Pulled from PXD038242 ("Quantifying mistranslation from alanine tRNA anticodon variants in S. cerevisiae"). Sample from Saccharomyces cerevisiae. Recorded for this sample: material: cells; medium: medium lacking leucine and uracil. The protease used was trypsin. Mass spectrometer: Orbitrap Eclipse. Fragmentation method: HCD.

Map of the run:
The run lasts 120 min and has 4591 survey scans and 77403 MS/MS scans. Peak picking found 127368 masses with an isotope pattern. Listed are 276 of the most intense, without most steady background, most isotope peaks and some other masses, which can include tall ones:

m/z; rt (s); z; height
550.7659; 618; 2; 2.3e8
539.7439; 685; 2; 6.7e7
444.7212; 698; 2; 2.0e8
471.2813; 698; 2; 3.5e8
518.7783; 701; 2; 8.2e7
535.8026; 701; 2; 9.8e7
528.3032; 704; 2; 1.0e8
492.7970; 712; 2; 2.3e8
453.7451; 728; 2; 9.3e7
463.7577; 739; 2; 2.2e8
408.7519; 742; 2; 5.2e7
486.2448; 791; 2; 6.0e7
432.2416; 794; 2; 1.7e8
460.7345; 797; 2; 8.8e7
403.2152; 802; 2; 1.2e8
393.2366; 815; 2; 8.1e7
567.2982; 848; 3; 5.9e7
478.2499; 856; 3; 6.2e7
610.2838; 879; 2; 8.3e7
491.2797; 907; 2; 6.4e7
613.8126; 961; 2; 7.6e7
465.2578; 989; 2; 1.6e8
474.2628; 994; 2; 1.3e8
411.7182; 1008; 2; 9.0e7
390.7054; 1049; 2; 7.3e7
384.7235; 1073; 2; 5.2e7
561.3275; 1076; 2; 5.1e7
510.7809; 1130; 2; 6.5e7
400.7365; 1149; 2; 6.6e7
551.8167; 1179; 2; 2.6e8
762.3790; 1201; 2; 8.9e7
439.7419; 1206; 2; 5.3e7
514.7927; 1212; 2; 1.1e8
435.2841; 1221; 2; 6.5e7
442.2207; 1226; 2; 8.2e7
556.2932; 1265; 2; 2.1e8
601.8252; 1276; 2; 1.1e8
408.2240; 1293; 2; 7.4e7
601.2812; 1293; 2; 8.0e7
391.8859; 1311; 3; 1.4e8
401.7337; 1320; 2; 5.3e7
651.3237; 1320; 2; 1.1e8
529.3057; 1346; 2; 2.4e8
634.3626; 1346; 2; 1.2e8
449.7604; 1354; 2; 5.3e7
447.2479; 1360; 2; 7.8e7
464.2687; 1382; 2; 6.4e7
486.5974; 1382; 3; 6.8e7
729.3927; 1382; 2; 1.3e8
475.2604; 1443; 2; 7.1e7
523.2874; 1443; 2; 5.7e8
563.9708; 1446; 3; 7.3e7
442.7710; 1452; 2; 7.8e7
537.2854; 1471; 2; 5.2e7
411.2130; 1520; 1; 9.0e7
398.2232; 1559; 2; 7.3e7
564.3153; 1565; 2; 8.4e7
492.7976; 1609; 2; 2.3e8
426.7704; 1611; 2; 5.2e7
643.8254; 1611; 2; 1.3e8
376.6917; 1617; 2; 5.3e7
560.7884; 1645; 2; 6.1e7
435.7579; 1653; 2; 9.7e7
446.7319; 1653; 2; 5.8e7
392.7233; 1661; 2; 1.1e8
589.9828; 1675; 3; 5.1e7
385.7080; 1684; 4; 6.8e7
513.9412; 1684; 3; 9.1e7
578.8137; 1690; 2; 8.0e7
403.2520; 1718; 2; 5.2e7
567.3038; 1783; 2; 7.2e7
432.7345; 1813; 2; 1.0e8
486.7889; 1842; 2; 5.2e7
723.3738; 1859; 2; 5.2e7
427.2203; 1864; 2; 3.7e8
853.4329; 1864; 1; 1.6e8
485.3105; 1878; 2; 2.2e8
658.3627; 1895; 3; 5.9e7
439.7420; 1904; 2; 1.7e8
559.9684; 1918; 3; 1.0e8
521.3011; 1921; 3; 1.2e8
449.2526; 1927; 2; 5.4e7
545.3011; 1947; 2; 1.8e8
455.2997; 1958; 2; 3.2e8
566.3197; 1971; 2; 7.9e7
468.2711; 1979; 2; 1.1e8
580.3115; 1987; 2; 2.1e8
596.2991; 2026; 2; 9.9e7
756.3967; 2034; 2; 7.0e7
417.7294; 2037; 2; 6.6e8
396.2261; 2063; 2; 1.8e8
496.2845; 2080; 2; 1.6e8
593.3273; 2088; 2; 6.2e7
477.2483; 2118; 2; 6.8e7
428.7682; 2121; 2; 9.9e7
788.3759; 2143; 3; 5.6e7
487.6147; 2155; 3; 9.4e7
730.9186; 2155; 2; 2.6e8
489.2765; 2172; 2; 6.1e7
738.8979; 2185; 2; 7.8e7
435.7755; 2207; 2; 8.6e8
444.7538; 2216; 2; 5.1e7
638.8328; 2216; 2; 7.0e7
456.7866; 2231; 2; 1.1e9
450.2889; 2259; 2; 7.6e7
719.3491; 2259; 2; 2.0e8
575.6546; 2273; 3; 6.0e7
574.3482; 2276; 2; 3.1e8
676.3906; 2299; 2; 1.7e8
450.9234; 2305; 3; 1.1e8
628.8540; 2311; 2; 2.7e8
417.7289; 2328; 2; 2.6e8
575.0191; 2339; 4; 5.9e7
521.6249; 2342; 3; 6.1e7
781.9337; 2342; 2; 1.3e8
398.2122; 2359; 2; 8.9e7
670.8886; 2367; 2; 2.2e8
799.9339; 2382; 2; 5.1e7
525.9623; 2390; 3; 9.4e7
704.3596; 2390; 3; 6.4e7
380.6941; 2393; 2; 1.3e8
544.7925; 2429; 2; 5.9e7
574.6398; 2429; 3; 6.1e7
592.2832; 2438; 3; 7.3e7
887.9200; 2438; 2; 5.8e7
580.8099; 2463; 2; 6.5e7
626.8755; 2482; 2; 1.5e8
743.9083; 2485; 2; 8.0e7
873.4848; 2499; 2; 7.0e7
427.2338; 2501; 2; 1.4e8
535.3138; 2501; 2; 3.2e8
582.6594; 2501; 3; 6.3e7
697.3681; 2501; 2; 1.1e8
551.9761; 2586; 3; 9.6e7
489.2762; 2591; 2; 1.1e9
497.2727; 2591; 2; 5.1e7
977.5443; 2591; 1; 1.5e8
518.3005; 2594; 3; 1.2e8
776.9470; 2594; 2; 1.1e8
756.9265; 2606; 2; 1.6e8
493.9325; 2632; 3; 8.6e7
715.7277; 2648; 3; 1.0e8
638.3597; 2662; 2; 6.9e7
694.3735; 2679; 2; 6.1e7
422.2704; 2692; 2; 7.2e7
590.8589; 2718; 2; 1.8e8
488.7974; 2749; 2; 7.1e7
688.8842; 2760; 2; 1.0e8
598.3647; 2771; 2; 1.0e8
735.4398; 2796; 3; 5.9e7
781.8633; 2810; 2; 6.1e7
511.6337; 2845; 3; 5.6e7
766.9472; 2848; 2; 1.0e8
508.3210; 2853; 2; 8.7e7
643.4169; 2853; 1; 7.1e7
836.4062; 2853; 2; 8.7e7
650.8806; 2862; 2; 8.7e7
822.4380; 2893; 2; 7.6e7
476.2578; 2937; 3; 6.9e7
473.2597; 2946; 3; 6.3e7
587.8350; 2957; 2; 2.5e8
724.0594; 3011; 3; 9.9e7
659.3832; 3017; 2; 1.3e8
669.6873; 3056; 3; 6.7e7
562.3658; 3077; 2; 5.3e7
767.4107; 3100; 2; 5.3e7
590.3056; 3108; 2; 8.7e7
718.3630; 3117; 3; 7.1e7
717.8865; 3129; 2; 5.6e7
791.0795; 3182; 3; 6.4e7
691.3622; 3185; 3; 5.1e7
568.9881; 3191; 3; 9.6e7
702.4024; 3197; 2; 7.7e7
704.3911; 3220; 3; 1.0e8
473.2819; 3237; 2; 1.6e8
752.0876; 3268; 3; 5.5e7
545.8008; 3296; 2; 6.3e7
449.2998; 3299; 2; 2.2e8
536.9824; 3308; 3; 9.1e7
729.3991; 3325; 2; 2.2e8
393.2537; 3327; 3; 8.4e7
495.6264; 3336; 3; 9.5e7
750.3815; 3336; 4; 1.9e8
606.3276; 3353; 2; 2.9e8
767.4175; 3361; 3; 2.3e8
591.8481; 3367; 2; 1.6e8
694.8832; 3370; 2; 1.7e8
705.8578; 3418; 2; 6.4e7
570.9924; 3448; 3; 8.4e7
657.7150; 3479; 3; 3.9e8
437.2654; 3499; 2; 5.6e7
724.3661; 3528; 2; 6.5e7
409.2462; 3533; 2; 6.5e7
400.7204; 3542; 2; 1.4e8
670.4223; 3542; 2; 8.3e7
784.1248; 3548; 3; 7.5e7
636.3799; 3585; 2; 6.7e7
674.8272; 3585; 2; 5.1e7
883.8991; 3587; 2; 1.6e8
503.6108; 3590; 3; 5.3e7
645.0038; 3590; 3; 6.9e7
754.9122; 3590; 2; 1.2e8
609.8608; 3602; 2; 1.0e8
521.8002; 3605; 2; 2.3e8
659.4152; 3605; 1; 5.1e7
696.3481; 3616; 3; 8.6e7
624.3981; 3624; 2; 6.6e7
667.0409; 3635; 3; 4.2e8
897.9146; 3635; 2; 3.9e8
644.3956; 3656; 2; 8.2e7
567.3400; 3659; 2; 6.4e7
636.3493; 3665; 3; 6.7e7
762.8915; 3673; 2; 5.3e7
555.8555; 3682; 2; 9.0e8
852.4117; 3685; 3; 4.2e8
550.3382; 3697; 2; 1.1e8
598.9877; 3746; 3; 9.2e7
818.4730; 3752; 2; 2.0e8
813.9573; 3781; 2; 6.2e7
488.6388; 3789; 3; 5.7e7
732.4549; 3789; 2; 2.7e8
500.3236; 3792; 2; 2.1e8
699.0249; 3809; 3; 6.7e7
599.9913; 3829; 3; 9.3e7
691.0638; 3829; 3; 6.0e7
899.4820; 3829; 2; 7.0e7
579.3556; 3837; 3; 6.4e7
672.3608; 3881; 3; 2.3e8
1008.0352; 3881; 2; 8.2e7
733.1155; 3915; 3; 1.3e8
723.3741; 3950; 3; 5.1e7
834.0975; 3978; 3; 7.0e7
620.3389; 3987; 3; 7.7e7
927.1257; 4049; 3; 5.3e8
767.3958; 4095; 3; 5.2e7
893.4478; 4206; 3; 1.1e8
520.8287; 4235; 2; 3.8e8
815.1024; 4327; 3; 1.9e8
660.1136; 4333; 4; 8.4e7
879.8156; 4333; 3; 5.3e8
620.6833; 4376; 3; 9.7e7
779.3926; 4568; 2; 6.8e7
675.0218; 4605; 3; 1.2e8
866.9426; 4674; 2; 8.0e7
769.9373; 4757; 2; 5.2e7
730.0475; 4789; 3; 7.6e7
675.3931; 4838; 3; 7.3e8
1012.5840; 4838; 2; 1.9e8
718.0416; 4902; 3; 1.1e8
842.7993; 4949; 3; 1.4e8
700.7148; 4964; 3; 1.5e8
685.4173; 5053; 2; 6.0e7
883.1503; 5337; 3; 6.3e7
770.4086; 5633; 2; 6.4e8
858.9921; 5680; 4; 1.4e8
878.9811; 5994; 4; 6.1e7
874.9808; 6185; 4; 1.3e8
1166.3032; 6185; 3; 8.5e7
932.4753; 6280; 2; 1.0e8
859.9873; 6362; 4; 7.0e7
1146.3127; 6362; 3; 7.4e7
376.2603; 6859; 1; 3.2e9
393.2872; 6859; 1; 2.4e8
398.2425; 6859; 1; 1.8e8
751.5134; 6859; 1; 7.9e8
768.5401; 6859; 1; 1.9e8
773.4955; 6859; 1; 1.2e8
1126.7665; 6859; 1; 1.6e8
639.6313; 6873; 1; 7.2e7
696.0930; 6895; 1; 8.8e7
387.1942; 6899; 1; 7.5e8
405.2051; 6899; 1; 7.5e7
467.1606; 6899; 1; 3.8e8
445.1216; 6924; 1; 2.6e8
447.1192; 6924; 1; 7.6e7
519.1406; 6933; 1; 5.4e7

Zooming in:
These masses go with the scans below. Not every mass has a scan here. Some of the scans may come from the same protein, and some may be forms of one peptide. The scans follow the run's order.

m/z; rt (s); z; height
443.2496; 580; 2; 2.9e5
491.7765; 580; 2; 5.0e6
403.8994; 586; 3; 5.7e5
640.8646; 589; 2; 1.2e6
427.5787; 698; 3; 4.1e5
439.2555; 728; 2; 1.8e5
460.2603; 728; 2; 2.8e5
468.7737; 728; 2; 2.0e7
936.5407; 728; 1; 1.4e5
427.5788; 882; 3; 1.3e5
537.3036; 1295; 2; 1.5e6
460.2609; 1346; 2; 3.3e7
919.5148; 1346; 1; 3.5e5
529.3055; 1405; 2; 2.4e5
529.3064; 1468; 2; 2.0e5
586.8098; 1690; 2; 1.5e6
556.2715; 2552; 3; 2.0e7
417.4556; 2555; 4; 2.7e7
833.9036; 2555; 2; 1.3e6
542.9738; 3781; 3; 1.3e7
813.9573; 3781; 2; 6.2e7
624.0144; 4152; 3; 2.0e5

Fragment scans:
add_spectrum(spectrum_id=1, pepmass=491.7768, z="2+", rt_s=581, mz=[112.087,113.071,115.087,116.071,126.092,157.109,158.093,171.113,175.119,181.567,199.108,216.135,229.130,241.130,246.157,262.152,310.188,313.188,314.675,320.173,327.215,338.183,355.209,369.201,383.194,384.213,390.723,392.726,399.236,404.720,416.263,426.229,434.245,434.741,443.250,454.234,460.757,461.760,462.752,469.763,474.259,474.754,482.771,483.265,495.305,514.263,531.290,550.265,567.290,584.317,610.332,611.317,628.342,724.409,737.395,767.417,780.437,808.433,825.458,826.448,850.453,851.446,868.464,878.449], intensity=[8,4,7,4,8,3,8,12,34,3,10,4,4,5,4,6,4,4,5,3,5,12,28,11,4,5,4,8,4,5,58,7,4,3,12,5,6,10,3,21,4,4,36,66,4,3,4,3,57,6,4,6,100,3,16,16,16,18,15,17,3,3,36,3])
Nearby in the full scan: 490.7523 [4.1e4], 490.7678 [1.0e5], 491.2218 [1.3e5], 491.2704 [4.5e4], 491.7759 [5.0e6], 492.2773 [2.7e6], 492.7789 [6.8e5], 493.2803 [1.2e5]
Marked peaks:
- 112.087: R-NH3 immonium
- 126.092: K(ac)-NH3 immonium
- 157.109: y1-H2O
- 158.093: y1-NH3
- 171.113: a2
- 175.119: y1
- 199.108: b2
- 229.130: y2-NH3
- 246.157: y2
- 314.675: y5++
- 327.215: a3
- 338.183: b3-NH3
- 355.209: b3
- 369.201: b6++
- 383.194: PDK(+42.01) internal
- 384.213: y6-NH3++
- 392.726: y6++
- 399.236: y3-NH3
- 404.720: b7++
- 416.263: y3
- 434.741: y7-NH3++
- 443.250: y7++
- 454.234: PDK(+42.01)A internal
- 482.771: parent-H2O++
- 483.265: parent-NH3++
- 514.263: y4-NH3
- 531.290: y4
- 550.265: b5-NH3
- 567.290: b5
- 610.332: y5-H2O
- 611.317: y5-NH3
- 628.342: y5
- 737.395: b6
- 767.417: y6-NH3
- 780.437: a7
- 808.433: b7
- 868.464: y7-NH3
Rank 1: PTRPDK(+42.01)AR
Est. probability: 0.99
Also possible: none close
Protein: Large ribosomal subunit protein eL15A (RPL15A, P05748) (or a close relative)

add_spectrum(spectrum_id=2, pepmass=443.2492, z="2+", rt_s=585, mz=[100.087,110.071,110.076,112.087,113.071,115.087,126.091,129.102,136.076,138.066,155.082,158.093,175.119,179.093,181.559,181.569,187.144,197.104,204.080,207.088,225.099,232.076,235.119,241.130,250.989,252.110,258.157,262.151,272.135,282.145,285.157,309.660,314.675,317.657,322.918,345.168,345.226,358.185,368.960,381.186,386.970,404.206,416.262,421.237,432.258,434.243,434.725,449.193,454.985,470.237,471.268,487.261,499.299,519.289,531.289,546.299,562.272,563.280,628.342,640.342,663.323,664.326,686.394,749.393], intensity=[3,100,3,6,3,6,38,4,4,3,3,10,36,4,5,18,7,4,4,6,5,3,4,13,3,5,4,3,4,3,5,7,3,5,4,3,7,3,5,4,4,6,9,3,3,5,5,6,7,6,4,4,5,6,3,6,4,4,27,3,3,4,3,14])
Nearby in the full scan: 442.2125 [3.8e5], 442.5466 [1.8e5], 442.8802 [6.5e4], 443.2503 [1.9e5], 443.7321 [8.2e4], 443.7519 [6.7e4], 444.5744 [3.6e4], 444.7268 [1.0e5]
Against scan 1, this peptide measures about 97.06 Da lighter. The two peak together, so the shorter may have broken off the longer in the ion source. Recurring here: that scan's y1, y3, y4, y5 and y5++. Moved by the same mass: scan 1's b3 to 258.157 (b2 here), b5 to 470.237 (b4 here), b6 to 640.342 (b5 here).
Marked peaks:
- 112.087: R-NH3 immonium
- 126.091: K(ac)-NH3 immonium
- 158.093: y1-NH3
- 175.119: y1
- 241.130: b2-NH3
- 258.157: b2
- 314.675: y5++
- 416.262: y3
- 434.243: parent-H2O++
- 470.237: b4
- 531.289: y4
- 628.342: y5
- 640.342: b5
Rank 1: TRPDK(+42.01)AR
Est. probability: 0.99
Also possible: none close
Protein: Large ribosomal subunit protein eL15A (RPL15A, P05748) (or a close relative)

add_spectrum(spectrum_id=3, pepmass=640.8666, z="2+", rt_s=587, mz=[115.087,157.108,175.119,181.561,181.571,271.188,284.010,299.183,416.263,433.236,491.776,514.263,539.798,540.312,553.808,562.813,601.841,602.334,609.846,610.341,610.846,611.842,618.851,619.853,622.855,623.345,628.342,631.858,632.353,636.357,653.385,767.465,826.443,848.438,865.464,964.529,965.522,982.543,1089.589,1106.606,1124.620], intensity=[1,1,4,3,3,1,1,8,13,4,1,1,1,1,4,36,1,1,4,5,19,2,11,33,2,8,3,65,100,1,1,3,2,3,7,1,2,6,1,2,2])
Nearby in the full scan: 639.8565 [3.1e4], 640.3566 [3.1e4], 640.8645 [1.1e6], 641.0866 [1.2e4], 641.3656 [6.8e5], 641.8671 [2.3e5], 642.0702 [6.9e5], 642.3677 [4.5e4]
Relative to scan 1, the neutral mass is about 298.18 Da heavier. Shared peaks include scan 1's y1, y3 and y5. Shifted by that mass, divided by the ion's charge: scan 1's b3 to 653.385 (b6 here), b5 to 865.464 (b8 here), b7 to 1106.606 (b10 here), b7++ to 553.808 (b10++ here).
Marked peaks:
- 115.087: a2
- 157.108: y1-H2O
- 175.119: y1
- 271.188: a3
- 299.183: b3
- 416.263: y3
- 433.236: b8++
- 491.776: y8++
- 514.263: y4-NH3
- 553.808: b10++
- 628.342: y5
- 631.858: parent-H2O++
- 632.353: parent-NH3++
- 636.357: b6-NH3
- 653.385: b6
- 848.438: b8-NH3
- 865.464: b8
- 964.529: y8-H2O
- 965.522: y8-NH3
- 982.543: y8
- 1089.589: b10-NH3
- 1106.606: b10
Rank 1: AARPTRPDK(+42.01)AR
Est. probability: 0.90
Also possible: none close
Protein: Large ribosomal subunit protein eL15A (RPL15A, P05748) (or a close relative)

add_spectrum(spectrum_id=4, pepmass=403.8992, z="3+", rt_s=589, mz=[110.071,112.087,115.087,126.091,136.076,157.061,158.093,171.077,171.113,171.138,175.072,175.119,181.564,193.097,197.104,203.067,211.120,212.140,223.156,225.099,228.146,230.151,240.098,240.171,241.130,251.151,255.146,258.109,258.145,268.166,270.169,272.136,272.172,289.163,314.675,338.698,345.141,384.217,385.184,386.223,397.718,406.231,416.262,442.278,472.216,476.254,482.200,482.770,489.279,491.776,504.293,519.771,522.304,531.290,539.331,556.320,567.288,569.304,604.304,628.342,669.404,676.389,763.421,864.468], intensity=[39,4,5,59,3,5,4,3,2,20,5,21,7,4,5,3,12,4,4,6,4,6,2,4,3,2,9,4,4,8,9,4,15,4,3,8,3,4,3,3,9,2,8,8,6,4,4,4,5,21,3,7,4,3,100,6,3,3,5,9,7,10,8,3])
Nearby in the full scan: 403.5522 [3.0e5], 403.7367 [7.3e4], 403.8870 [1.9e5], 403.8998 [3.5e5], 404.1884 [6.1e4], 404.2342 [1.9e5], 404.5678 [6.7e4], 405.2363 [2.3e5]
Relative to scan 3, this peptide measures about 71.04 Da lighter. Recurring here: that scan's y1, y3, y5 and y8++. Shifted by that mass, divided by the ion's charge: that scan's b3 to 228.146 (b2 here), b8++ to 397.718 (b7++ here).
Marked peaks:
- 112.087: R-NH3 immonium
- 126.091: K(ac)-NH3 immonium
- 158.093: y1-NH3
- 175.119: y1
- 211.120: b2-NH3
- 228.146: b2
- 314.675: y5++
- 384.217: y6-NH3++
- 397.718: b7++
- 416.262: y3
- 482.770: b8++
- 491.776: y8++
- 531.290: y4
- 628.342: y5
Rank 1: ARPTRPDK(+42.01)AR
Est. probability: 0.99
Also possible: none close
Protein: Large ribosomal subunit protein eL15A (RPL15A, P05748) (or a close relative)

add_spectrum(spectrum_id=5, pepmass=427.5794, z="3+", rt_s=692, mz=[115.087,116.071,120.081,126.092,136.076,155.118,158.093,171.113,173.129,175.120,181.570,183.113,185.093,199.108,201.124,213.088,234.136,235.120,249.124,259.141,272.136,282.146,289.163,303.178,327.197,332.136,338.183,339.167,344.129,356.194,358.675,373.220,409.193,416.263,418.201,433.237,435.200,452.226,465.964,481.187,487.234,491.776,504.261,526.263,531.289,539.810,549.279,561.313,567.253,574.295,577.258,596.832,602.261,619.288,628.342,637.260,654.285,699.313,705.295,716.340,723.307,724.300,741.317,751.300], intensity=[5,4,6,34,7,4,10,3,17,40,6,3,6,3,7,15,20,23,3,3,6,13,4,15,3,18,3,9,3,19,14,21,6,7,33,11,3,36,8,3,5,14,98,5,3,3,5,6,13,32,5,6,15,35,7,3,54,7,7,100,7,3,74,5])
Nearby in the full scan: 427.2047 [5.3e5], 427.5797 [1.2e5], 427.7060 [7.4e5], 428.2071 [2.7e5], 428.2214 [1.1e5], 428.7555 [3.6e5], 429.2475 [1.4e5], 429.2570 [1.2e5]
Same neutral mass as scan 3, in a different charge state, but 2 min later. Recurring here: scan 3's b8++, y1, y3, y5 and y8++.
Marked peaks:
- 115.087: a2
- 126.092: K(ac)-NH3 immonium
- 158.093: y1-NH3
- 175.120: y1
- 327.197: b6++
- 416.263: y3
- 433.237: b8++
- 491.776: y8++
- 531.289: y4
- 561.313: y9-NH3++
- 596.832: y10-NH3++
- 628.342: y5
Rank 1: AARPTRPDK(+42.01)AR
Est. probability: 0.90
Also possible: none close
Protein: Large ribosomal subunit protein eL15A (RPL15A, P05748) (or a close relative)
Probable second peptide in the scan: HPDMPTR (2+), giving b2 235.120, y3 373.220, b4 481.187, y4 504.261, y5 619.288, y6 716.340

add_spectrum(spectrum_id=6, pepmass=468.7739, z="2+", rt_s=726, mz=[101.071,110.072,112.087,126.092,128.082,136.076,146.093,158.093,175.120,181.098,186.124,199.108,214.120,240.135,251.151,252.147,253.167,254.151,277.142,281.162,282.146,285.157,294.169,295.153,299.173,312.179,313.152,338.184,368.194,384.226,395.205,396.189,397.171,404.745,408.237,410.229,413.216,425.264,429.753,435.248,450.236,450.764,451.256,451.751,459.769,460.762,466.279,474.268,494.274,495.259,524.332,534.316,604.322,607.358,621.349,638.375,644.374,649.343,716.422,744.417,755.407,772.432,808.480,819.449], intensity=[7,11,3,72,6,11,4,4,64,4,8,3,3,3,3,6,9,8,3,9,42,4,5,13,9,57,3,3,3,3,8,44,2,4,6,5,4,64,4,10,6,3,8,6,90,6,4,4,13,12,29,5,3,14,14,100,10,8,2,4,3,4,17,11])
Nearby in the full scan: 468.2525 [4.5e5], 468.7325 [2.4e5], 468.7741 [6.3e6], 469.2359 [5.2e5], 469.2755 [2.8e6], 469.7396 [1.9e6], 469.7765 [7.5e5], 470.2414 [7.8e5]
Marked peaks:
- 101.071: a1
- 110.072: H immonium
- 112.087: R-NH3 immonium
- 126.092: K(ac)-NH3 immonium
- 158.093: y1-NH3
- 175.120: y1
- 186.124: NV-CO internal
- 214.120: NV internal
- 251.151: IH internal
- 281.162: b2-H2O
- 282.146: b2-NH3
- 285.157: K(+42.01)N internal
- 294.169: y2-H2O
- 295.153: y2-NH3
- 299.173: b2
- 312.179: y2
- 384.226: K(+42.01)NV internal
- 395.205: b3-H2O
- 396.189: b3-NH3
- 404.745: y6++
- 408.237: y3-NH3
- 413.216: b3
- 425.264: y3
- 459.769: parent-H2O++
- 494.274: b4-H2O
- 495.259: b4-NH3
- 524.332: y4
- 607.358: b5-H2O
- 621.349: y5-NH3
- 638.375: y5
- 744.417: b6-H2O
- 808.480: y6
Rank 1: QK(+42.01)NVIHR
Est. probability: 0.99
Also possible: none close
Protein: Large ribosomal subunit protein eL15A (RPL15A, P05748) (or a close relative)

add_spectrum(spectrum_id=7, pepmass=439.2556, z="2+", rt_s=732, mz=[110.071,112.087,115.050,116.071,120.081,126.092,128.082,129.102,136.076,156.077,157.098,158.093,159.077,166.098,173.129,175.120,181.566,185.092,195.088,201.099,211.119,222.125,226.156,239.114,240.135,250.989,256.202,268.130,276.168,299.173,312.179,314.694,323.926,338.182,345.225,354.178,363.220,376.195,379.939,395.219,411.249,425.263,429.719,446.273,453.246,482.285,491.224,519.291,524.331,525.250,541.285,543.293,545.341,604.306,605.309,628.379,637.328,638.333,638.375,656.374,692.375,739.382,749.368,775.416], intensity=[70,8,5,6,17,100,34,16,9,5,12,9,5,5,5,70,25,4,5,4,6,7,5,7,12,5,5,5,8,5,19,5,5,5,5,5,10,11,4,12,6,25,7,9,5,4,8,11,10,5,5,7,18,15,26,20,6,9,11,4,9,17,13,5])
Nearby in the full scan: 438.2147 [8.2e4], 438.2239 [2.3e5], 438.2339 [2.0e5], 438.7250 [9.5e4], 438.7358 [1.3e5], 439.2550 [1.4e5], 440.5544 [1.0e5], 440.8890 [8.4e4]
Compared with scan 6, this peptide measures about 59.04 Da lighter. The peaks in common include scan 6's y1, y2, y3, y4 and y5. Shifted by that mass: scan 6's b2 to 240.135, b3 to 354.178.
Marked peaks:
- 110.071: H immonium
- 112.087: R-NH3 immonium
- 158.093: y1-NH3
- 175.120: y1
- 222.125: b2-H2O
- 240.135: b2
- 312.179: y2
- 354.178: b3
- 425.263: y3
- 453.246: b4
- 524.331: y4
- 638.375: y5
Rank 1: (-17.03)-QKNVIHR
Est. probability: 0.99
Also possible: none close
Protein: Large ribosomal subunit protein eL15A (RPL15A, P05748) (or a close relative)

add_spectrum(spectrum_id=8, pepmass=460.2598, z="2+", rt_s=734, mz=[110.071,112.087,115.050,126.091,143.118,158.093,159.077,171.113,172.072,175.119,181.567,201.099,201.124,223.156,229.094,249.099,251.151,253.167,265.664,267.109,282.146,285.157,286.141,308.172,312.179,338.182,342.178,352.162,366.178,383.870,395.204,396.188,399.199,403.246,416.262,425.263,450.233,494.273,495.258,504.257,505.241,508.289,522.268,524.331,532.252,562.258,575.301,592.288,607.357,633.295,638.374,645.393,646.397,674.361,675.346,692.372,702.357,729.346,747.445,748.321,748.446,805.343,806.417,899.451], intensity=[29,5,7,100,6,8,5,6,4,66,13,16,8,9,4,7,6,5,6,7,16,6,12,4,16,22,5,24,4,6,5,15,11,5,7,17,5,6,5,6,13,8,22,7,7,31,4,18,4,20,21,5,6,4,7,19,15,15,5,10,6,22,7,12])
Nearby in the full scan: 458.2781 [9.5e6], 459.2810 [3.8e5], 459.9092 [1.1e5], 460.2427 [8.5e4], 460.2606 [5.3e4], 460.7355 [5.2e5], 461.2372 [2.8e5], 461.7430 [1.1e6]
Against scan 6, the neutral mass is about 17.03 Da lighter. Recurring here: that scan's y1, y2, y3, y4 and y5. Moved by the same mass: scan 6's b2 to 282.146, b3 to 396.188.
Marked peaks:
- 110.071: H immonium
- 112.087: R-NH3 immonium
- 126.091: K(ac)-NH3 immonium
- 143.118: K(ac) immonium
- 158.093: y1-NH3
- 175.119: y1
- 282.146: b2
- 312.179: y2
- 396.188: b3
- 425.263: y3
- 495.258: b4
- 524.331: y4
- 638.374: y5
Rank 1: (-17.03)-QK(+42.01)NVIHR
Est. probability: 0.99
Also possible: none close
Protein: Large ribosomal subunit protein eL15A (RPL15A, P05748) (or a close relative)

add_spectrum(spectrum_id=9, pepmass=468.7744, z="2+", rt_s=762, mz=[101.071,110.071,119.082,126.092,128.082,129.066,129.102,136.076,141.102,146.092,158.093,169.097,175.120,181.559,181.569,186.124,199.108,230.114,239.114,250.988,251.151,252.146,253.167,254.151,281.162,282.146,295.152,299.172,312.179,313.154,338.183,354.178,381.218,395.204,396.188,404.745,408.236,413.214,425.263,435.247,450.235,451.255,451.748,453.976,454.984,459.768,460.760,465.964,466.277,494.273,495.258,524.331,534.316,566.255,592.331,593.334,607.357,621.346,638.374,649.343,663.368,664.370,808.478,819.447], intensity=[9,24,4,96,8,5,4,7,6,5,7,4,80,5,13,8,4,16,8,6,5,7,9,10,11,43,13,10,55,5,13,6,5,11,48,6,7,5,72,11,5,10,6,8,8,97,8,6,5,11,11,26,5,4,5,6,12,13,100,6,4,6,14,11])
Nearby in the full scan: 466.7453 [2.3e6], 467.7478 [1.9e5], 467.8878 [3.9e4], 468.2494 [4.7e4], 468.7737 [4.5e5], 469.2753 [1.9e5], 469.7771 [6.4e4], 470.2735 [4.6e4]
Same precursor as scan 6. The peaks in common include that scan's b3, y1, y2, y3, y4, y5, y6 and y6++.
Marked peaks:
- 101.071: a1
- 110.071: H immonium
- 126.092: K(ac)-NH3 immonium
- 158.093: y1-NH3
- 175.120: y1
- 251.151: IH internal
- 281.162: b2-H2O
- 282.146: b2-NH3
- 295.152: y2-NH3
- 299.172: b2
- 312.179: y2
- 395.204: b3-H2O
- 396.188: b3-NH3
- 404.745: y6++
- 408.236: y3-NH3
- 413.214: b3
- 425.263: y3
- 459.768: parent-H2O++
- 494.273: b4-H2O
- 495.258: b4-NH3
- 524.331: y4
- 607.357: b5-H2O
- 621.346: y5-NH3
- 638.374: y5
- 808.478: y6
Rank 1: QK(+42.01)NVIHR
Est. probability: 0.99
Also possible: none close
Protein: Large ribosomal subunit protein eL15A (RPL15A, P05748) (or a close relative)

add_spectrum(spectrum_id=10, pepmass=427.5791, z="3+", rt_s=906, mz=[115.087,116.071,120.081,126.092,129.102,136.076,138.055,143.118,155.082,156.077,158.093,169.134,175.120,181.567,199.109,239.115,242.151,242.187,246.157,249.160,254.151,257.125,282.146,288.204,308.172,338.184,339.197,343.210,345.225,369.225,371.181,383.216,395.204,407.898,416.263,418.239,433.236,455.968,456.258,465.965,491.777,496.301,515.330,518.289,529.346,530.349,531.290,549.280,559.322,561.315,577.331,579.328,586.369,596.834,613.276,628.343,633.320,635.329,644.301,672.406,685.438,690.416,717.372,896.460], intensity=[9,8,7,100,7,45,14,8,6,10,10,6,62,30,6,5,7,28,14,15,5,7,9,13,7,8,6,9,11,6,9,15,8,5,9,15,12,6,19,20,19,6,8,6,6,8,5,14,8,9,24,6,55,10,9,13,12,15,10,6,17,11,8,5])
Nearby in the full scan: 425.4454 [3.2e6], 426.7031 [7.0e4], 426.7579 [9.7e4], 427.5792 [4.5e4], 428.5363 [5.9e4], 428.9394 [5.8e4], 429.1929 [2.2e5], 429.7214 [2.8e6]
The same precursor as scan 5, but 4 min later. Shared peaks include scan 5's b8++, y1, y3, y4, y5 and y8++.
Marked peaks:
- 115.087: a2
- 126.092: K(ac)-NH3 immonium
- 143.118: K(ac) immonium
- 158.093: y1-NH3
- 175.120: y1
- 246.157: y2
- 416.263: y3
- 433.236: b8++
- 491.777: y8++
- 518.289: b9++
- 531.290: y4
- 561.315: y9-NH3++
- 596.834: y10-NH3++
- 628.343: y5
Rank 1: AARPTRPDK(+42.01)AR
Est. probability: 0.99
Also possible: none close
Protein: Large ribosomal subunit protein eL15A (RPL15A, P05748) (or a close relative)

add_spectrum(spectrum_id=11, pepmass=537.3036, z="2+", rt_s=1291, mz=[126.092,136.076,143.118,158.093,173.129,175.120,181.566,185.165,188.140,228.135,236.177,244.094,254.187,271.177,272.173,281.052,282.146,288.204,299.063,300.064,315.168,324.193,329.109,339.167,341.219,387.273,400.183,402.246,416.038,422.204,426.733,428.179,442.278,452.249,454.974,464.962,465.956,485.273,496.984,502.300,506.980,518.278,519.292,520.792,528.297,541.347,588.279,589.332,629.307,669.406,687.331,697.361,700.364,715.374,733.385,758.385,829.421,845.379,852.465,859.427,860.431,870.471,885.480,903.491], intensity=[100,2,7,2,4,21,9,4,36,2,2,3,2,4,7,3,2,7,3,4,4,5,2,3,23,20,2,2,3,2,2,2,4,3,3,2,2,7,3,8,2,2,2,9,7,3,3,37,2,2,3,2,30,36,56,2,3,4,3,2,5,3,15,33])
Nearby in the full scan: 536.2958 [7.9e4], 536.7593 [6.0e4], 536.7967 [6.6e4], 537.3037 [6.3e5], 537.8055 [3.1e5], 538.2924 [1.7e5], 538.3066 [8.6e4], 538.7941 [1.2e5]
Marked peaks:
- 158.093: y1-NH3
- 175.120: y1
- 271.177: y2-NH3
- 288.204: y2
- 387.273: y3
- 485.273: b3
- 502.300: y4
- 528.297: parent-H2O++
- 589.332: y5
- 687.331: b5
- 700.364: y6-NH3
Rank 1: K(+100.02)KQSDVLR
Est. probability: 0.60
Also possible: KK(+100.02)QSDVLR (confidence 0.25)
Protein: Large ribosomal subunit protein eL15A (RPL15A, P05748) (or a close relative)

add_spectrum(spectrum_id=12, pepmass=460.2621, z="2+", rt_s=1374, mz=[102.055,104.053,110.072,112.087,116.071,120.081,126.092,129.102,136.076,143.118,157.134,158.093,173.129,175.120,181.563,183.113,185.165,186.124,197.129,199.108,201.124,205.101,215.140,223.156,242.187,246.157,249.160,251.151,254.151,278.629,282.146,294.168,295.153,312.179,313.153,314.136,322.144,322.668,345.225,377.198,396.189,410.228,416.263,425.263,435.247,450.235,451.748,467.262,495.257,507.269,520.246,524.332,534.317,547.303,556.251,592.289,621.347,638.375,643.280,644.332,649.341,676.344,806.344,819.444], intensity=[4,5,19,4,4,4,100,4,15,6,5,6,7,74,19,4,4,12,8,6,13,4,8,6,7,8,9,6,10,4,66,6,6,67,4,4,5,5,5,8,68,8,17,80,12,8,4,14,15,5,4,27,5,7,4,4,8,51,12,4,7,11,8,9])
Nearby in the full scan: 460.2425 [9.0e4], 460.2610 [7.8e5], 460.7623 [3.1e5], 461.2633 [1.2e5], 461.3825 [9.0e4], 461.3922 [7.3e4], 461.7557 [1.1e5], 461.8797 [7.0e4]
Same precursor as scan 8, but 11 min later. Shared peaks include that scan's b2, b3, b4, y1, y2, y3, y4 and y5.
Marked peaks:
- 110.072: H immonium
- 112.087: R-NH3 immonium
- 126.092: K(ac)-NH3 immonium
- 143.118: K(ac) immonium
- 158.093: y1-NH3
- 175.120: y1
- 223.156: IH-CO internal
- 251.151: IH internal
- 254.151: a2
- 282.146: b2
- 294.168: y2-H2O
- 295.153: y2-NH3
- 312.179: y2
- 396.189: b3
- 425.263: y3
- 451.748: parent-NH3++
- 467.262: a4
- 495.257: b4
- 524.332: y4
- 621.347: y5-NH3
- 638.375: y5
Rank 1: (-17.03)-QK(+42.01)NVIHR
Est. probability: 0.99
Also possible: none close
Protein: Large ribosomal subunit protein eL15A (RPL15A, P05748) (or a close relative)

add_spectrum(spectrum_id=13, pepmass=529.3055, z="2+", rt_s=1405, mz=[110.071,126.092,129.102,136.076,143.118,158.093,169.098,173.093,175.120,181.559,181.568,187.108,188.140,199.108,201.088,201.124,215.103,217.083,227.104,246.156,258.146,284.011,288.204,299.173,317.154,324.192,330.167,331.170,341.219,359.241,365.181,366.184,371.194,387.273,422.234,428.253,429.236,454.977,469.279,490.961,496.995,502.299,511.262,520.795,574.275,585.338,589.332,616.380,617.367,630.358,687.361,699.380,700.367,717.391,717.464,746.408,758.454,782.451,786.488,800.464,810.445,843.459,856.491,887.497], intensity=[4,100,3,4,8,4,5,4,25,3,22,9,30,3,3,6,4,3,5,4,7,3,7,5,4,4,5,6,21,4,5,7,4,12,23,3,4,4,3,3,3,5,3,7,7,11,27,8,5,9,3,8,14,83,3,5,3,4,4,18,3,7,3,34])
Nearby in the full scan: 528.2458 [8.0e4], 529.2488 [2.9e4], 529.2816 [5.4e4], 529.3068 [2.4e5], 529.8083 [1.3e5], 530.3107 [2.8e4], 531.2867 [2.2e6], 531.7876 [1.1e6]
Marked peaks:
- 126.092: K(ac)-NH3 immonium
- 143.118: a1
- 158.093: y1-NH3
- 175.120: y1
- 288.204: y2
- 324.192: b2-NH3
- 341.219: b2
- 387.273: y3
- 469.279: b3
- 502.299: y4
- 520.795: parent-NH3++
- 589.332: y5
- 699.380: y6-H2O
- 700.367: y6-NH3
- 717.391: y6
- 887.497: y7
Rank 1: K(+42.01)K(+42.01)QSDVLR
Est. probability: 0.90
Also possible: none close
Protein: Large ribosomal subunit protein eL15A (RPL15A, P05748) (or a close relative)

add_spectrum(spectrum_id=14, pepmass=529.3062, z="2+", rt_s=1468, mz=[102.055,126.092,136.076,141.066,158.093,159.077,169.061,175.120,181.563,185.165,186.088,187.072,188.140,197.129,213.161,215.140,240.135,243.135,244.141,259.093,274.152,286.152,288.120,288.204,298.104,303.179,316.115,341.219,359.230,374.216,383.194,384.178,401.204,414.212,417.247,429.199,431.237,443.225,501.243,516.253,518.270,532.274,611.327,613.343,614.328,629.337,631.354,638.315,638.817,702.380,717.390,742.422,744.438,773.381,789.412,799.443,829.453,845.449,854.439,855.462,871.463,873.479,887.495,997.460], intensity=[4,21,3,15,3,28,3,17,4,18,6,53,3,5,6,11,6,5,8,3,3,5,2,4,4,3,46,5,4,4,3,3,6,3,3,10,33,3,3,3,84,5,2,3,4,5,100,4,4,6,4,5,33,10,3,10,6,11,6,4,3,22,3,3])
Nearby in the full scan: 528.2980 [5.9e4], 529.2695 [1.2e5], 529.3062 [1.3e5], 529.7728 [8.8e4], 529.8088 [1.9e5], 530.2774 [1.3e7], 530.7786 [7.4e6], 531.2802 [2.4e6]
Marked peaks:
- 126.092: K(ac)-NH3 immonium
- 158.093: y1-NH3
- 175.120: y1
- 288.204: y2
- 341.219: b2
- 717.390: y6
- 887.495: y7
Rank 1: K(+42.01)K(+42.01)QSDVLR
Est. probability: 0.40
Also possible: none close
Protein: Large ribosomal subunit protein eL15A (RPL15A, P05748) (or a close relative), if the peptide is right

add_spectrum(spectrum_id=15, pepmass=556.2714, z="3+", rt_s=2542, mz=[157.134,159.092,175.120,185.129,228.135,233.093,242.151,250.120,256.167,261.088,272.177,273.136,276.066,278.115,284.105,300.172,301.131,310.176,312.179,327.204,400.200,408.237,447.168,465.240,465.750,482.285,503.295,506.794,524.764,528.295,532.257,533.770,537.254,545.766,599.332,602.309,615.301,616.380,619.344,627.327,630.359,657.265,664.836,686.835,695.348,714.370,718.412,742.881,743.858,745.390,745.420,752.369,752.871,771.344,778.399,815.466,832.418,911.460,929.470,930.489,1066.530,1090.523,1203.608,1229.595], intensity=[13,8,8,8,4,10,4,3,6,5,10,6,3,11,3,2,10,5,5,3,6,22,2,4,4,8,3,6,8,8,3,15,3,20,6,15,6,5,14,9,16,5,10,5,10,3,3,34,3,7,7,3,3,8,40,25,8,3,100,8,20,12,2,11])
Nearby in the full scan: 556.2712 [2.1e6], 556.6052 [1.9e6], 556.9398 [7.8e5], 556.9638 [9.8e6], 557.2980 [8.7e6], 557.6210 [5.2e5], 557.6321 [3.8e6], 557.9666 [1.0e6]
Marked peaks:
- 159.092: W immonium
- 175.120: y1
- 250.120: a2
- 261.088: b2-NH3
- 278.115: b2
- 310.176: y4++
- 312.179: y2
- 408.237: y6++
- 447.168: b3-NH3
- 465.750: y7++
- 482.285: y3
- 537.254: y8-NH3++
- 545.766: y8++
- 602.309: y9++
- 619.344: y4
- 686.835: y10-NH3++
- 695.348: y10++
- 718.412: y5
- 743.858: y11-NH3++
- 752.369: y11++
- 752.871: y11++ isotope
- 815.466: y6
- 930.489: y7
- 1090.523: y8
- 1203.608: y9
Rank 1: YNWIC(+57.02)DPVHK(+42.01)HR
Est. probability: 0.99
Also possible: none close
Protein: Large ribosomal subunit protein eL15A (RPL15A, P05748)

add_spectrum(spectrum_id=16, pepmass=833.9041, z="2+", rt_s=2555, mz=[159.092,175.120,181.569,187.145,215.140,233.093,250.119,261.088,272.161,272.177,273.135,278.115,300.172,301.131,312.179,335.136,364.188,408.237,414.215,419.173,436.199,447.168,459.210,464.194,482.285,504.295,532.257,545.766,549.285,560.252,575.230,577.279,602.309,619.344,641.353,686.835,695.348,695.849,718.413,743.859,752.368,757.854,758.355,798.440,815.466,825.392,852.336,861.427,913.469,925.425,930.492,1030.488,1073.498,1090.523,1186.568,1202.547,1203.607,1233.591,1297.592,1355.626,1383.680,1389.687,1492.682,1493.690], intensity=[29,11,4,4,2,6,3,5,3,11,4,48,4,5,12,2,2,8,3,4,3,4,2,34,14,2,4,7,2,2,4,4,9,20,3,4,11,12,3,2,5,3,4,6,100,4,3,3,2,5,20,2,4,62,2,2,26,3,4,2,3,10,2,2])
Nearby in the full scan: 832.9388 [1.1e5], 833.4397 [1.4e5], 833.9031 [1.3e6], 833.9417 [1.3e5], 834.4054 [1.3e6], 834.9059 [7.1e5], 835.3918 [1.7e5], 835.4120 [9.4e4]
Same neutral mass as scan 15, in a different charge state and at about the same time. Shared peaks include scan 15's y6++, y7, y8, y8++, y9, y9++, y10++ and y11++.
Marked peaks:
- 159.092: W immonium
- 175.120: y1
- 250.119: a2
- 261.088: b2-NH3
- 272.177: WI-CO internal
- 273.135: NW-CO internal
- 278.115: b2
- 300.172: WI internal
- 301.131: NW internal
- 312.179: y2
- 408.237: y6++
- 414.215: NWI internal
- 436.199: a3
- 447.168: b3-NH3
- 464.194: b3
- 482.285: y3
- 504.295: PVHK(+42.01) internal
- 545.766: y8++
- 549.285: a4
- 560.252: b4-NH3
- 575.230: WIC(+57.02)D internal
- 577.279: b4
- 602.309: y9++
- 619.344: y4
- 641.353: PVHK(+42.01)H internal
- 686.835: y10-NH3++
- 695.348: y10++
- 695.849: y10++ isotope
- 718.413: y5
- 743.859: y11-NH3++
- 752.368: y11++
- 798.440: y6-NH3
- 815.466: y6
- 825.392: parent-NH3++
- 852.336: b6
- 913.469: y7-NH3
- 930.492: y7
- 1073.498: y8-NH3
- 1090.523: y8
- 1203.607: y9
- 1355.626: b10
- 1389.687: y10
- 1492.682: b11
- 1493.690: b11 isotope
Rank 1: YNWIC(+57.02)DPVHK(+42.01)HR
Est. probability: 0.99
Also possible: none close
Protein: Large ribosomal subunit protein eL15A (RPL15A, P05748)

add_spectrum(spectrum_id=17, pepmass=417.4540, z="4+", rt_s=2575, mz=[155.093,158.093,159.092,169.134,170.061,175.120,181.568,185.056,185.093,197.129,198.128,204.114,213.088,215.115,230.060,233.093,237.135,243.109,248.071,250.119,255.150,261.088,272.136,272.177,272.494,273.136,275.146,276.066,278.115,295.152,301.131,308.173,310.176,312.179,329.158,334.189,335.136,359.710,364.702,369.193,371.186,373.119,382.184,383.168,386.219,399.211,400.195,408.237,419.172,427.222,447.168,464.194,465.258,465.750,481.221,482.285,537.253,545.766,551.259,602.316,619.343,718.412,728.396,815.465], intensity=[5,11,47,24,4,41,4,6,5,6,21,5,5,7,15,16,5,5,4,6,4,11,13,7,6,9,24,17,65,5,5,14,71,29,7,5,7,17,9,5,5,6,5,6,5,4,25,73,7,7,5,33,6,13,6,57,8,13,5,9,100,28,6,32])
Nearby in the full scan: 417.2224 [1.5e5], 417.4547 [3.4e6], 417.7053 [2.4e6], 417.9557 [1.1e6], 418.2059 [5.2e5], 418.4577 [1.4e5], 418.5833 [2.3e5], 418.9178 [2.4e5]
The same neutral mass as scan 15, in a different charge state. Shared peaks include that scan's y3, y4, y4++, y5, y6, y6++, y7++ and y8++.
Marked peaks:
- 158.093: y1-NH3
- 159.092: W immonium
- 169.134: PV-CO internal
- 175.120: y1
- 185.093: DP-CO internal
- 197.129: PV internal
- 213.088: DP internal
- 237.135: VH internal
- 248.071: C(+57.02)D-CO internal
- 250.119: a2
- 261.088: b2-NH3
- 272.494: y6+++
- 273.136: NW-CO internal
- 276.066: C(+57.02)D internal
- 278.115: b2
- 295.152: y2-NH3
- 301.131: NW internal
- 308.173: HK(+42.01) internal
- 310.176: y4++
- 312.179: y2
- 334.189: PVH internal
- 359.710: y5++
- 373.119: C(+57.02)DP internal
- 408.237: y6++
- 447.168: b3-NH3
- 464.194: b3
- 465.258: y3-NH3
- 465.750: y7++
- 482.285: y3
- 537.253: y8-NH3++
- 545.766: y8++
- 619.343: y4
- 718.412: y5
- 815.465: y6
Rank 1: YNWIC(+57.02)DPVHK(+42.01)HR
Est. probability: 0.99
Also possible: none close
Protein: Large ribosomal subunit protein eL15A (RPL15A, P05748)

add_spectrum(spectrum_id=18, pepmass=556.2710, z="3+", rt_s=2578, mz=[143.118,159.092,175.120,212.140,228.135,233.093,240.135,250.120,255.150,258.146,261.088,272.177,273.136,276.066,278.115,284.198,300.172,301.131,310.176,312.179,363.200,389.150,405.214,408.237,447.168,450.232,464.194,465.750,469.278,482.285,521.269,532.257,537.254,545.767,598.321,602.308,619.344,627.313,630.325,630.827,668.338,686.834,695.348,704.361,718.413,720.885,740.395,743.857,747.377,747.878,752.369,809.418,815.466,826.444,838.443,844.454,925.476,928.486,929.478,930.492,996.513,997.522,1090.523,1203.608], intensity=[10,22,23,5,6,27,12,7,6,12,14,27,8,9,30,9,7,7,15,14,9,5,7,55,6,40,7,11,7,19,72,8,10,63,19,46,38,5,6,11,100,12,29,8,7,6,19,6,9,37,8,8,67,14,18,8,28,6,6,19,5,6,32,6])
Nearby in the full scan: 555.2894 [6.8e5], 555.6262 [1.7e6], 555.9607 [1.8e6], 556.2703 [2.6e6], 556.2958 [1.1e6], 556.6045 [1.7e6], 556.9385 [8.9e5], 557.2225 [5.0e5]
The same precursor as scan 15. Shared peaks include that scan's y7, y7++, y8, y8++, y9, y9++, y10++ and y11++.
Marked peaks:
- 143.118: K(ac) immonium
- 159.092: W immonium
- 175.120: y1
- 250.120: a2
- 261.088: b2-NH3
- 272.177: WI-CO internal
- 273.136: NW-CO internal
- 276.066: C(+57.02)D internal
- 278.115: b2
- 300.172: WI internal
- 301.131: NW internal
- 310.176: y4++
- 312.179: y2
- 389.150: IC(+57.02)D internal
- 408.237: y6++
- 447.168: b3-NH3
- 464.194: b3
- 465.750: y7++
- 482.285: y3
- 537.254: y8-NH3++
- 545.767: y8++
- 602.308: y9++
- 619.344: y4
- 686.834: y10-NH3++
- 695.348: y10++
- 718.413: y5
- 743.857: y11-NH3++
- 752.369: y11++
- 815.466: y6
- 930.492: y7
- 1090.523: y8
- 1203.608: y9
Rank 1: YNWIC(+57.02)DPVHK(+42.01)HR
Est. probability: 0.99
Also possible: none close
Protein: Large ribosomal subunit protein eL15A (RPL15A, P05748)

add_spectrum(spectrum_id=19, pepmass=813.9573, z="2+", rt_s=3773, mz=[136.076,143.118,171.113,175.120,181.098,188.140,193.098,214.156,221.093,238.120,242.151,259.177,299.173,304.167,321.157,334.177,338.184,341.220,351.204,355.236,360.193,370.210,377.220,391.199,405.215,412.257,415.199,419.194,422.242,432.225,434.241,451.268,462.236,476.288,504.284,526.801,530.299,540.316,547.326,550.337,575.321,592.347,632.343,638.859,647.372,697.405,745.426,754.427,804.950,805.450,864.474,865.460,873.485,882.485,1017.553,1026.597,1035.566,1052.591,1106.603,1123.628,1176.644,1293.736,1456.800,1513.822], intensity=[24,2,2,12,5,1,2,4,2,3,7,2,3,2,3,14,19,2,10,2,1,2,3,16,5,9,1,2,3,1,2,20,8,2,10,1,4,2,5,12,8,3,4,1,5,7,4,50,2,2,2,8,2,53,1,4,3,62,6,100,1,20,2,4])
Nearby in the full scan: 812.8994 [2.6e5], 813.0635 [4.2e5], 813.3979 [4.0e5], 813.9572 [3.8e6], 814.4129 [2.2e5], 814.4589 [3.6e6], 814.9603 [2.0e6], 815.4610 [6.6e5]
Marked peaks:
- 136.076: Y immonium
- 143.118: a2
- 171.113: b2
- 175.120: y1
- 193.098: GY-CO internal
- 214.156: K(+42.01)A-CO internal
- 221.093: GY internal
- 242.151: K(+42.01)A internal
- 299.173: K(+42.01)Q internal
- 304.167: GFV internal
- 321.157: y2-NH3
- 334.177: b3
- 338.184: y2
- 370.210: AK(+42.01)Q internal
- 391.199: GYK(+42.01) internal
- 405.215: YK(+42.01)A internal
- 412.257: K(+42.01)AK(+42.01) internal
- 432.225: QGFV internal
- 434.241: y3-NH3
- 451.268: y3
- 462.236: GYK(+42.01)A internal
- 476.288: a4
- 504.284: b4
- 526.801: y8++
- 540.316: K(+42.01)AK(+42.01)Q internal
- 547.326: a5
- 550.337: y4
- 575.321: b5
- 638.859: y10-NH3++
- 647.372: y10++
- 697.405: y5
- 745.426: b6
- 754.427: y6
- 804.950: parent-H2O++
- 805.450: parent-NH3++
- 865.460: y7-NH3
- 873.485: b7
- 882.485: y7
- 1035.566: y8-NH3
- 1052.591: y8
- 1106.603: y9-NH3
- 1123.628: y9
- 1176.644: b10
- 1293.736: y10
- 1456.800: y11
- 1513.822: y12
Rank 1: LGYK(+42.01)AK(+42.01)QGFVIYR
Est. probability: 0.90
Also possible: none close
Protein: Large ribosomal subunit protein eL15A (RPL15A, P05748) (or a close relative)

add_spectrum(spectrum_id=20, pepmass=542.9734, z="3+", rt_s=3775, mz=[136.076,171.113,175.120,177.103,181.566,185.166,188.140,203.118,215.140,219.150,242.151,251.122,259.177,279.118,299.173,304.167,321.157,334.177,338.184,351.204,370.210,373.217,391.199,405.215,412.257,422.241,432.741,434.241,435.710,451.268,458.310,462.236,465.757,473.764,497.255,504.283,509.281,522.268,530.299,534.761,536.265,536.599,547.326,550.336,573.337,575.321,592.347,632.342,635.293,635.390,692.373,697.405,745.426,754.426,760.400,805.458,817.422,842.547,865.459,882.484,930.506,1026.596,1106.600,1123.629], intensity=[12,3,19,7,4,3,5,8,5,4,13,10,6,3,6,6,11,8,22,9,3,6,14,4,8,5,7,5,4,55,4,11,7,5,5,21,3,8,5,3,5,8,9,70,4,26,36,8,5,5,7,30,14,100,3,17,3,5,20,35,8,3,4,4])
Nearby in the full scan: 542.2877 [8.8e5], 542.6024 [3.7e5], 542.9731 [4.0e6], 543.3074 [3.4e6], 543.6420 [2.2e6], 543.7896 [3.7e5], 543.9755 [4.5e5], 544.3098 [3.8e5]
Same neutral mass as scan 19, at another charge and at about the same time. Recurring here: scan 19's y1, y2, y3, y4, y5, y6, y7 and y9.
Marked peaks:
- 136.076: Y immonium
- 171.113: b2
- 175.120: y1
- 242.151: K(+42.01)A internal
- 299.173: K(+42.01)Q internal
- 304.167: GFV internal
- 321.157: y2-NH3
- 334.177: b3
- 338.184: y2
- 370.210: AK(+42.01)Q internal
- 373.217: b6++
- 391.199: GYK(+42.01) internal
- 405.215: YK(+42.01)A internal
- 412.257: K(+42.01)AK(+42.01) internal
- 434.241: y3-NH3
- 451.268: y3
- 462.236: GYK(+42.01)A internal
- 465.757: b8++
- 504.283: b4
- 547.326: a5
- 550.336: y4
- 575.321: b5
- 697.405: y5
- 745.426: b6
- 754.426: y6
- 865.459: y7-NH3
- 882.484: y7
- 930.506: b8
- 1106.600: y9-NH3
- 1123.629: y9
Rank 1: LGYK(+42.01)AK(+42.01)QGFVIYR
Est. probability: 0.90
Also possible: none close
Protein: Large ribosomal subunit protein eL15A (RPL15A, P05748) (or a close relative)

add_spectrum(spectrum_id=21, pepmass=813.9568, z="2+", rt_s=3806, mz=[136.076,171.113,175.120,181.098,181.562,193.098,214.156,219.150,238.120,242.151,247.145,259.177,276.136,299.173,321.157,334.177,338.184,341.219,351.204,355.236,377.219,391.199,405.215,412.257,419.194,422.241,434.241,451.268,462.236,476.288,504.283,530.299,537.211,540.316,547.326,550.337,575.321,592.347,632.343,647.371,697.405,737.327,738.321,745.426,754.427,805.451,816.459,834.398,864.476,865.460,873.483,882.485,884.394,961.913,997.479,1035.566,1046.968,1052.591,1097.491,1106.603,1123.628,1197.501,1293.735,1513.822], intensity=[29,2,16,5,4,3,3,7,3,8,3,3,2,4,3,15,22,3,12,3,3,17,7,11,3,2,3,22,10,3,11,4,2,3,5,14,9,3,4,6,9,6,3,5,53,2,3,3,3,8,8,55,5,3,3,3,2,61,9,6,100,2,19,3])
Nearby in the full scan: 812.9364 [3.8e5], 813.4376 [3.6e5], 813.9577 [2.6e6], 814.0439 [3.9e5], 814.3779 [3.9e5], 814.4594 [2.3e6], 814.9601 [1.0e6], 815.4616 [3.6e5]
The same neutral mass as scan 20, at another charge. The peaks in common include that scan's y1, y2, y3, y4, y5, y6, y7 and y9.
Marked peaks:
- 136.076: Y immonium
- 171.113: b2
- 175.120: y1
- 214.156: K(+42.01)A-CO internal
- 219.150: FV-CO internal
- 242.151: K(+42.01)A internal
- 247.145: FV internal
- 299.173: K(+42.01)Q internal
- 321.157: y2-NH3
- 334.177: b3
- 338.184: y2
- 391.199: GYK(+42.01) internal
- 405.215: YK(+42.01)A internal
- 412.257: K(+42.01)AK(+42.01) internal
- 434.241: y3-NH3
- 451.268: y3
- 462.236: GYK(+42.01)A internal
- 476.288: a4
- 504.283: b4
- 540.316: K(+42.01)AK(+42.01)Q internal
- 547.326: a5
- 550.337: y4
- 575.321: b5
- 647.371: y10++
- 697.405: y5
- 745.426: b6
- 754.427: y6
- 805.451: parent-NH3++
- 865.460: y7-NH3
- 873.483: b7
- 882.485: y7
- 1035.566: y8-NH3
- 1052.591: y8
- 1106.603: y9-NH3
- 1123.628: y9
- 1293.735: y10
- 1513.822: y12
Rank 1: LGYK(+42.01)AK(+42.01)QGFVIYR
Est. probability: 0.90
Also possible: none close
Protein: Large ribosomal subunit protein eL15A (RPL15A, P05748) (or a close relative)

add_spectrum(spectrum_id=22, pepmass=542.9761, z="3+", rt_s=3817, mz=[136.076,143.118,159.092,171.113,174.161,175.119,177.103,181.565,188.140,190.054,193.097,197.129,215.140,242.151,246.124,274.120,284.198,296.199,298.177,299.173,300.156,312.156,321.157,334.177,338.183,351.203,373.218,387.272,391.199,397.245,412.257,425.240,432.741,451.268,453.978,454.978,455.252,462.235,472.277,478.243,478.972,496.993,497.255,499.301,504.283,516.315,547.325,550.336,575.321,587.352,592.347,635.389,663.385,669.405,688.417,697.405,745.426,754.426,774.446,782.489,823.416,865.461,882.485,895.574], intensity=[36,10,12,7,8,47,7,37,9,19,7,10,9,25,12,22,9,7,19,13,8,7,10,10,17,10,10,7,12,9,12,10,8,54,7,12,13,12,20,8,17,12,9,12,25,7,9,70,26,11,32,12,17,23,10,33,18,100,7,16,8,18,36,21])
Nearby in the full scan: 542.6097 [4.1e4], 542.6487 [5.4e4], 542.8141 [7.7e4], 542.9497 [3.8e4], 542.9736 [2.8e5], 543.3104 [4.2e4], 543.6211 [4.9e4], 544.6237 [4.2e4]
Same neutral mass as scan 19, in a different charge state. The peaks in common include scan 19's b6, y1, y2, y3, y4, y5, y6 and y7.
Marked peaks:
- 136.076: Y immonium
- 143.118: a2
- 171.113: b2
- 175.119: y1
- 242.151: K(+42.01)A internal
- 299.173: K(+42.01)Q internal
- 321.157: y2-NH3
- 334.177: b3
- 338.183: y2
- 373.218: b6++
- 391.199: GYK(+42.01) internal
- 412.257: K(+42.01)AK(+42.01) internal
- 451.268: y3
- 462.235: GYK(+42.01)A internal
- 504.283: b4
- 547.325: a5
- 550.336: y4
- 575.321: b5
- 697.405: y5
- 745.426: b6
- 754.426: y6
- 865.461: y7-NH3
- 882.485: y7
Rank 1: LGYK(+42.01)AK(+42.01)QGFVIYR
Est. probability: 0.90
Also possible: none close
Protein: Large ribosomal subunit protein eL15A (RPL15A, P05748) (or a close relative)

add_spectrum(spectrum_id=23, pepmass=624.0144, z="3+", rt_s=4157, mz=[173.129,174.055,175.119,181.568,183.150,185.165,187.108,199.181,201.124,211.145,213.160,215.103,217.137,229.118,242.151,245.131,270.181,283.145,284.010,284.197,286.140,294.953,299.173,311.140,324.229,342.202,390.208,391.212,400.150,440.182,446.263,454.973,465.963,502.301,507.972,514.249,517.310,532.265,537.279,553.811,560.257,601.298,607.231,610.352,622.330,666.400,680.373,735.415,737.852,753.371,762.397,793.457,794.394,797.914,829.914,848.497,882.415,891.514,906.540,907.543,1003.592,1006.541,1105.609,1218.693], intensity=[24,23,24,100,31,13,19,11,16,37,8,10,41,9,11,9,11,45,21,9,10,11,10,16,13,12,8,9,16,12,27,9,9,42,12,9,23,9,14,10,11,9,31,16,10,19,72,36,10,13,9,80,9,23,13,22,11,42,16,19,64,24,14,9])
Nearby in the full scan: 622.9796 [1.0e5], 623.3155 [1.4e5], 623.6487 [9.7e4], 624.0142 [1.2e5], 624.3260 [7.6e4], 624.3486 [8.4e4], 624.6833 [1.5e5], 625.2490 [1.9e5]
Marked peaks:
- 175.119: y1
- 283.145: a2
- 311.140: b2
- 440.182: b3
- 446.263: y7++
- 666.400: y5
- 891.514: y7
- 1006.541: y8
- 1105.609: y9
- 1218.693: y10
Rank 1: YFEVILVDPQHK(+42.01)AIR
Est. probability: 0.99
Also possible: none close
Protein: Large ribosomal subunit protein eL15A (RPL15A, P05748) (or a close relative)

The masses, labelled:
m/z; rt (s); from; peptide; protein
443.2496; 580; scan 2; TRPDK(+42.01)AR; RPL15A (or a close relative)
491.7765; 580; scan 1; PTRPDK(+42.01)AR; RPL15A (or a close relative)
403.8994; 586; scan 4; ARPTRPDK(+42.01)AR; RPL15A (or a close relative)
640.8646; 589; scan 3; AARPTRPDK(+42.01)AR; RPL15A (or a close relative)
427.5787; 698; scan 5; AARPTRPDK(+42.01)AR; RPL15A (or a close relative)
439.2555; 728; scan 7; (-17.03)-QKNVIHR; RPL15A (or a close relative)
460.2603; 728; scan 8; (-17.03)-QK(+42.01)NVIHR; RPL15A (or a close relative)
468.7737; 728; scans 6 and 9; QK(+42.01)NVIHR; RPL15A (or a close relative)
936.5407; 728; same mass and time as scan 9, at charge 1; QK(+42.01)NVIHR; RPL15A (or a close relative)
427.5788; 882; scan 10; AARPTRPDK(+42.01)AR; RPL15A (or a close relative)
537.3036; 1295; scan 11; K(+100.02)KQSDVLR (site uncertain); RPL15A (or a close relative)
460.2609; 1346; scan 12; (-17.03)-QK(+42.01)NVIHR; RPL15A (or a close relative)
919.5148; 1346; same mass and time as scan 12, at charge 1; (-17.03)-QK(+42.01)NVIHR; RPL15A (or a close relative)
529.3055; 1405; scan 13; K(+42.01)K(+42.01)QSDVLR; RPL15A (or a close relative)
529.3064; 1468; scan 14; K(+42.01)K(+42.01)QSDVLR (only a guess); RPL15A (or a close relative), if the peptide is right
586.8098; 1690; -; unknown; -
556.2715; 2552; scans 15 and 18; YNWIC(+57.02)DPVHK(+42.01)HR; RPL15A
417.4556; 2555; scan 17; YNWIC(+57.02)DPVHK(+42.01)HR; RPL15A
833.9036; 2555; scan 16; YNWIC(+57.02)DPVHK(+42.01)HR; RPL15A
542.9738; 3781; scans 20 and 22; LGYK(+42.01)AK(+42.01)QGFVIYR; RPL15A (or a close relative)
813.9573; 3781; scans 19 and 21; LGYK(+42.01)AK(+42.01)QGFVIYR; RPL15A (or a close relative)
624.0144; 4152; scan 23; YFEVILVDPQHK(+42.01)AIR; RPL15A (or a close relative)

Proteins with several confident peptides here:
- Scans 1, 2, 3, 4, 5, 6, 7, 8, 9, 10, 11, 12, 13, 15, 16, 17, 18, 19, 20, 21, 22 and 23: 9 peptides of Large ribosomal subunit protein eL15A (RPL15A, P05748). These scans cover residues 13-20, 32-49, 51-63, 129-143 and 148-159 of its 204 residues. 8 of the peptides could also come from a close relative. Scan 14 may belong here too.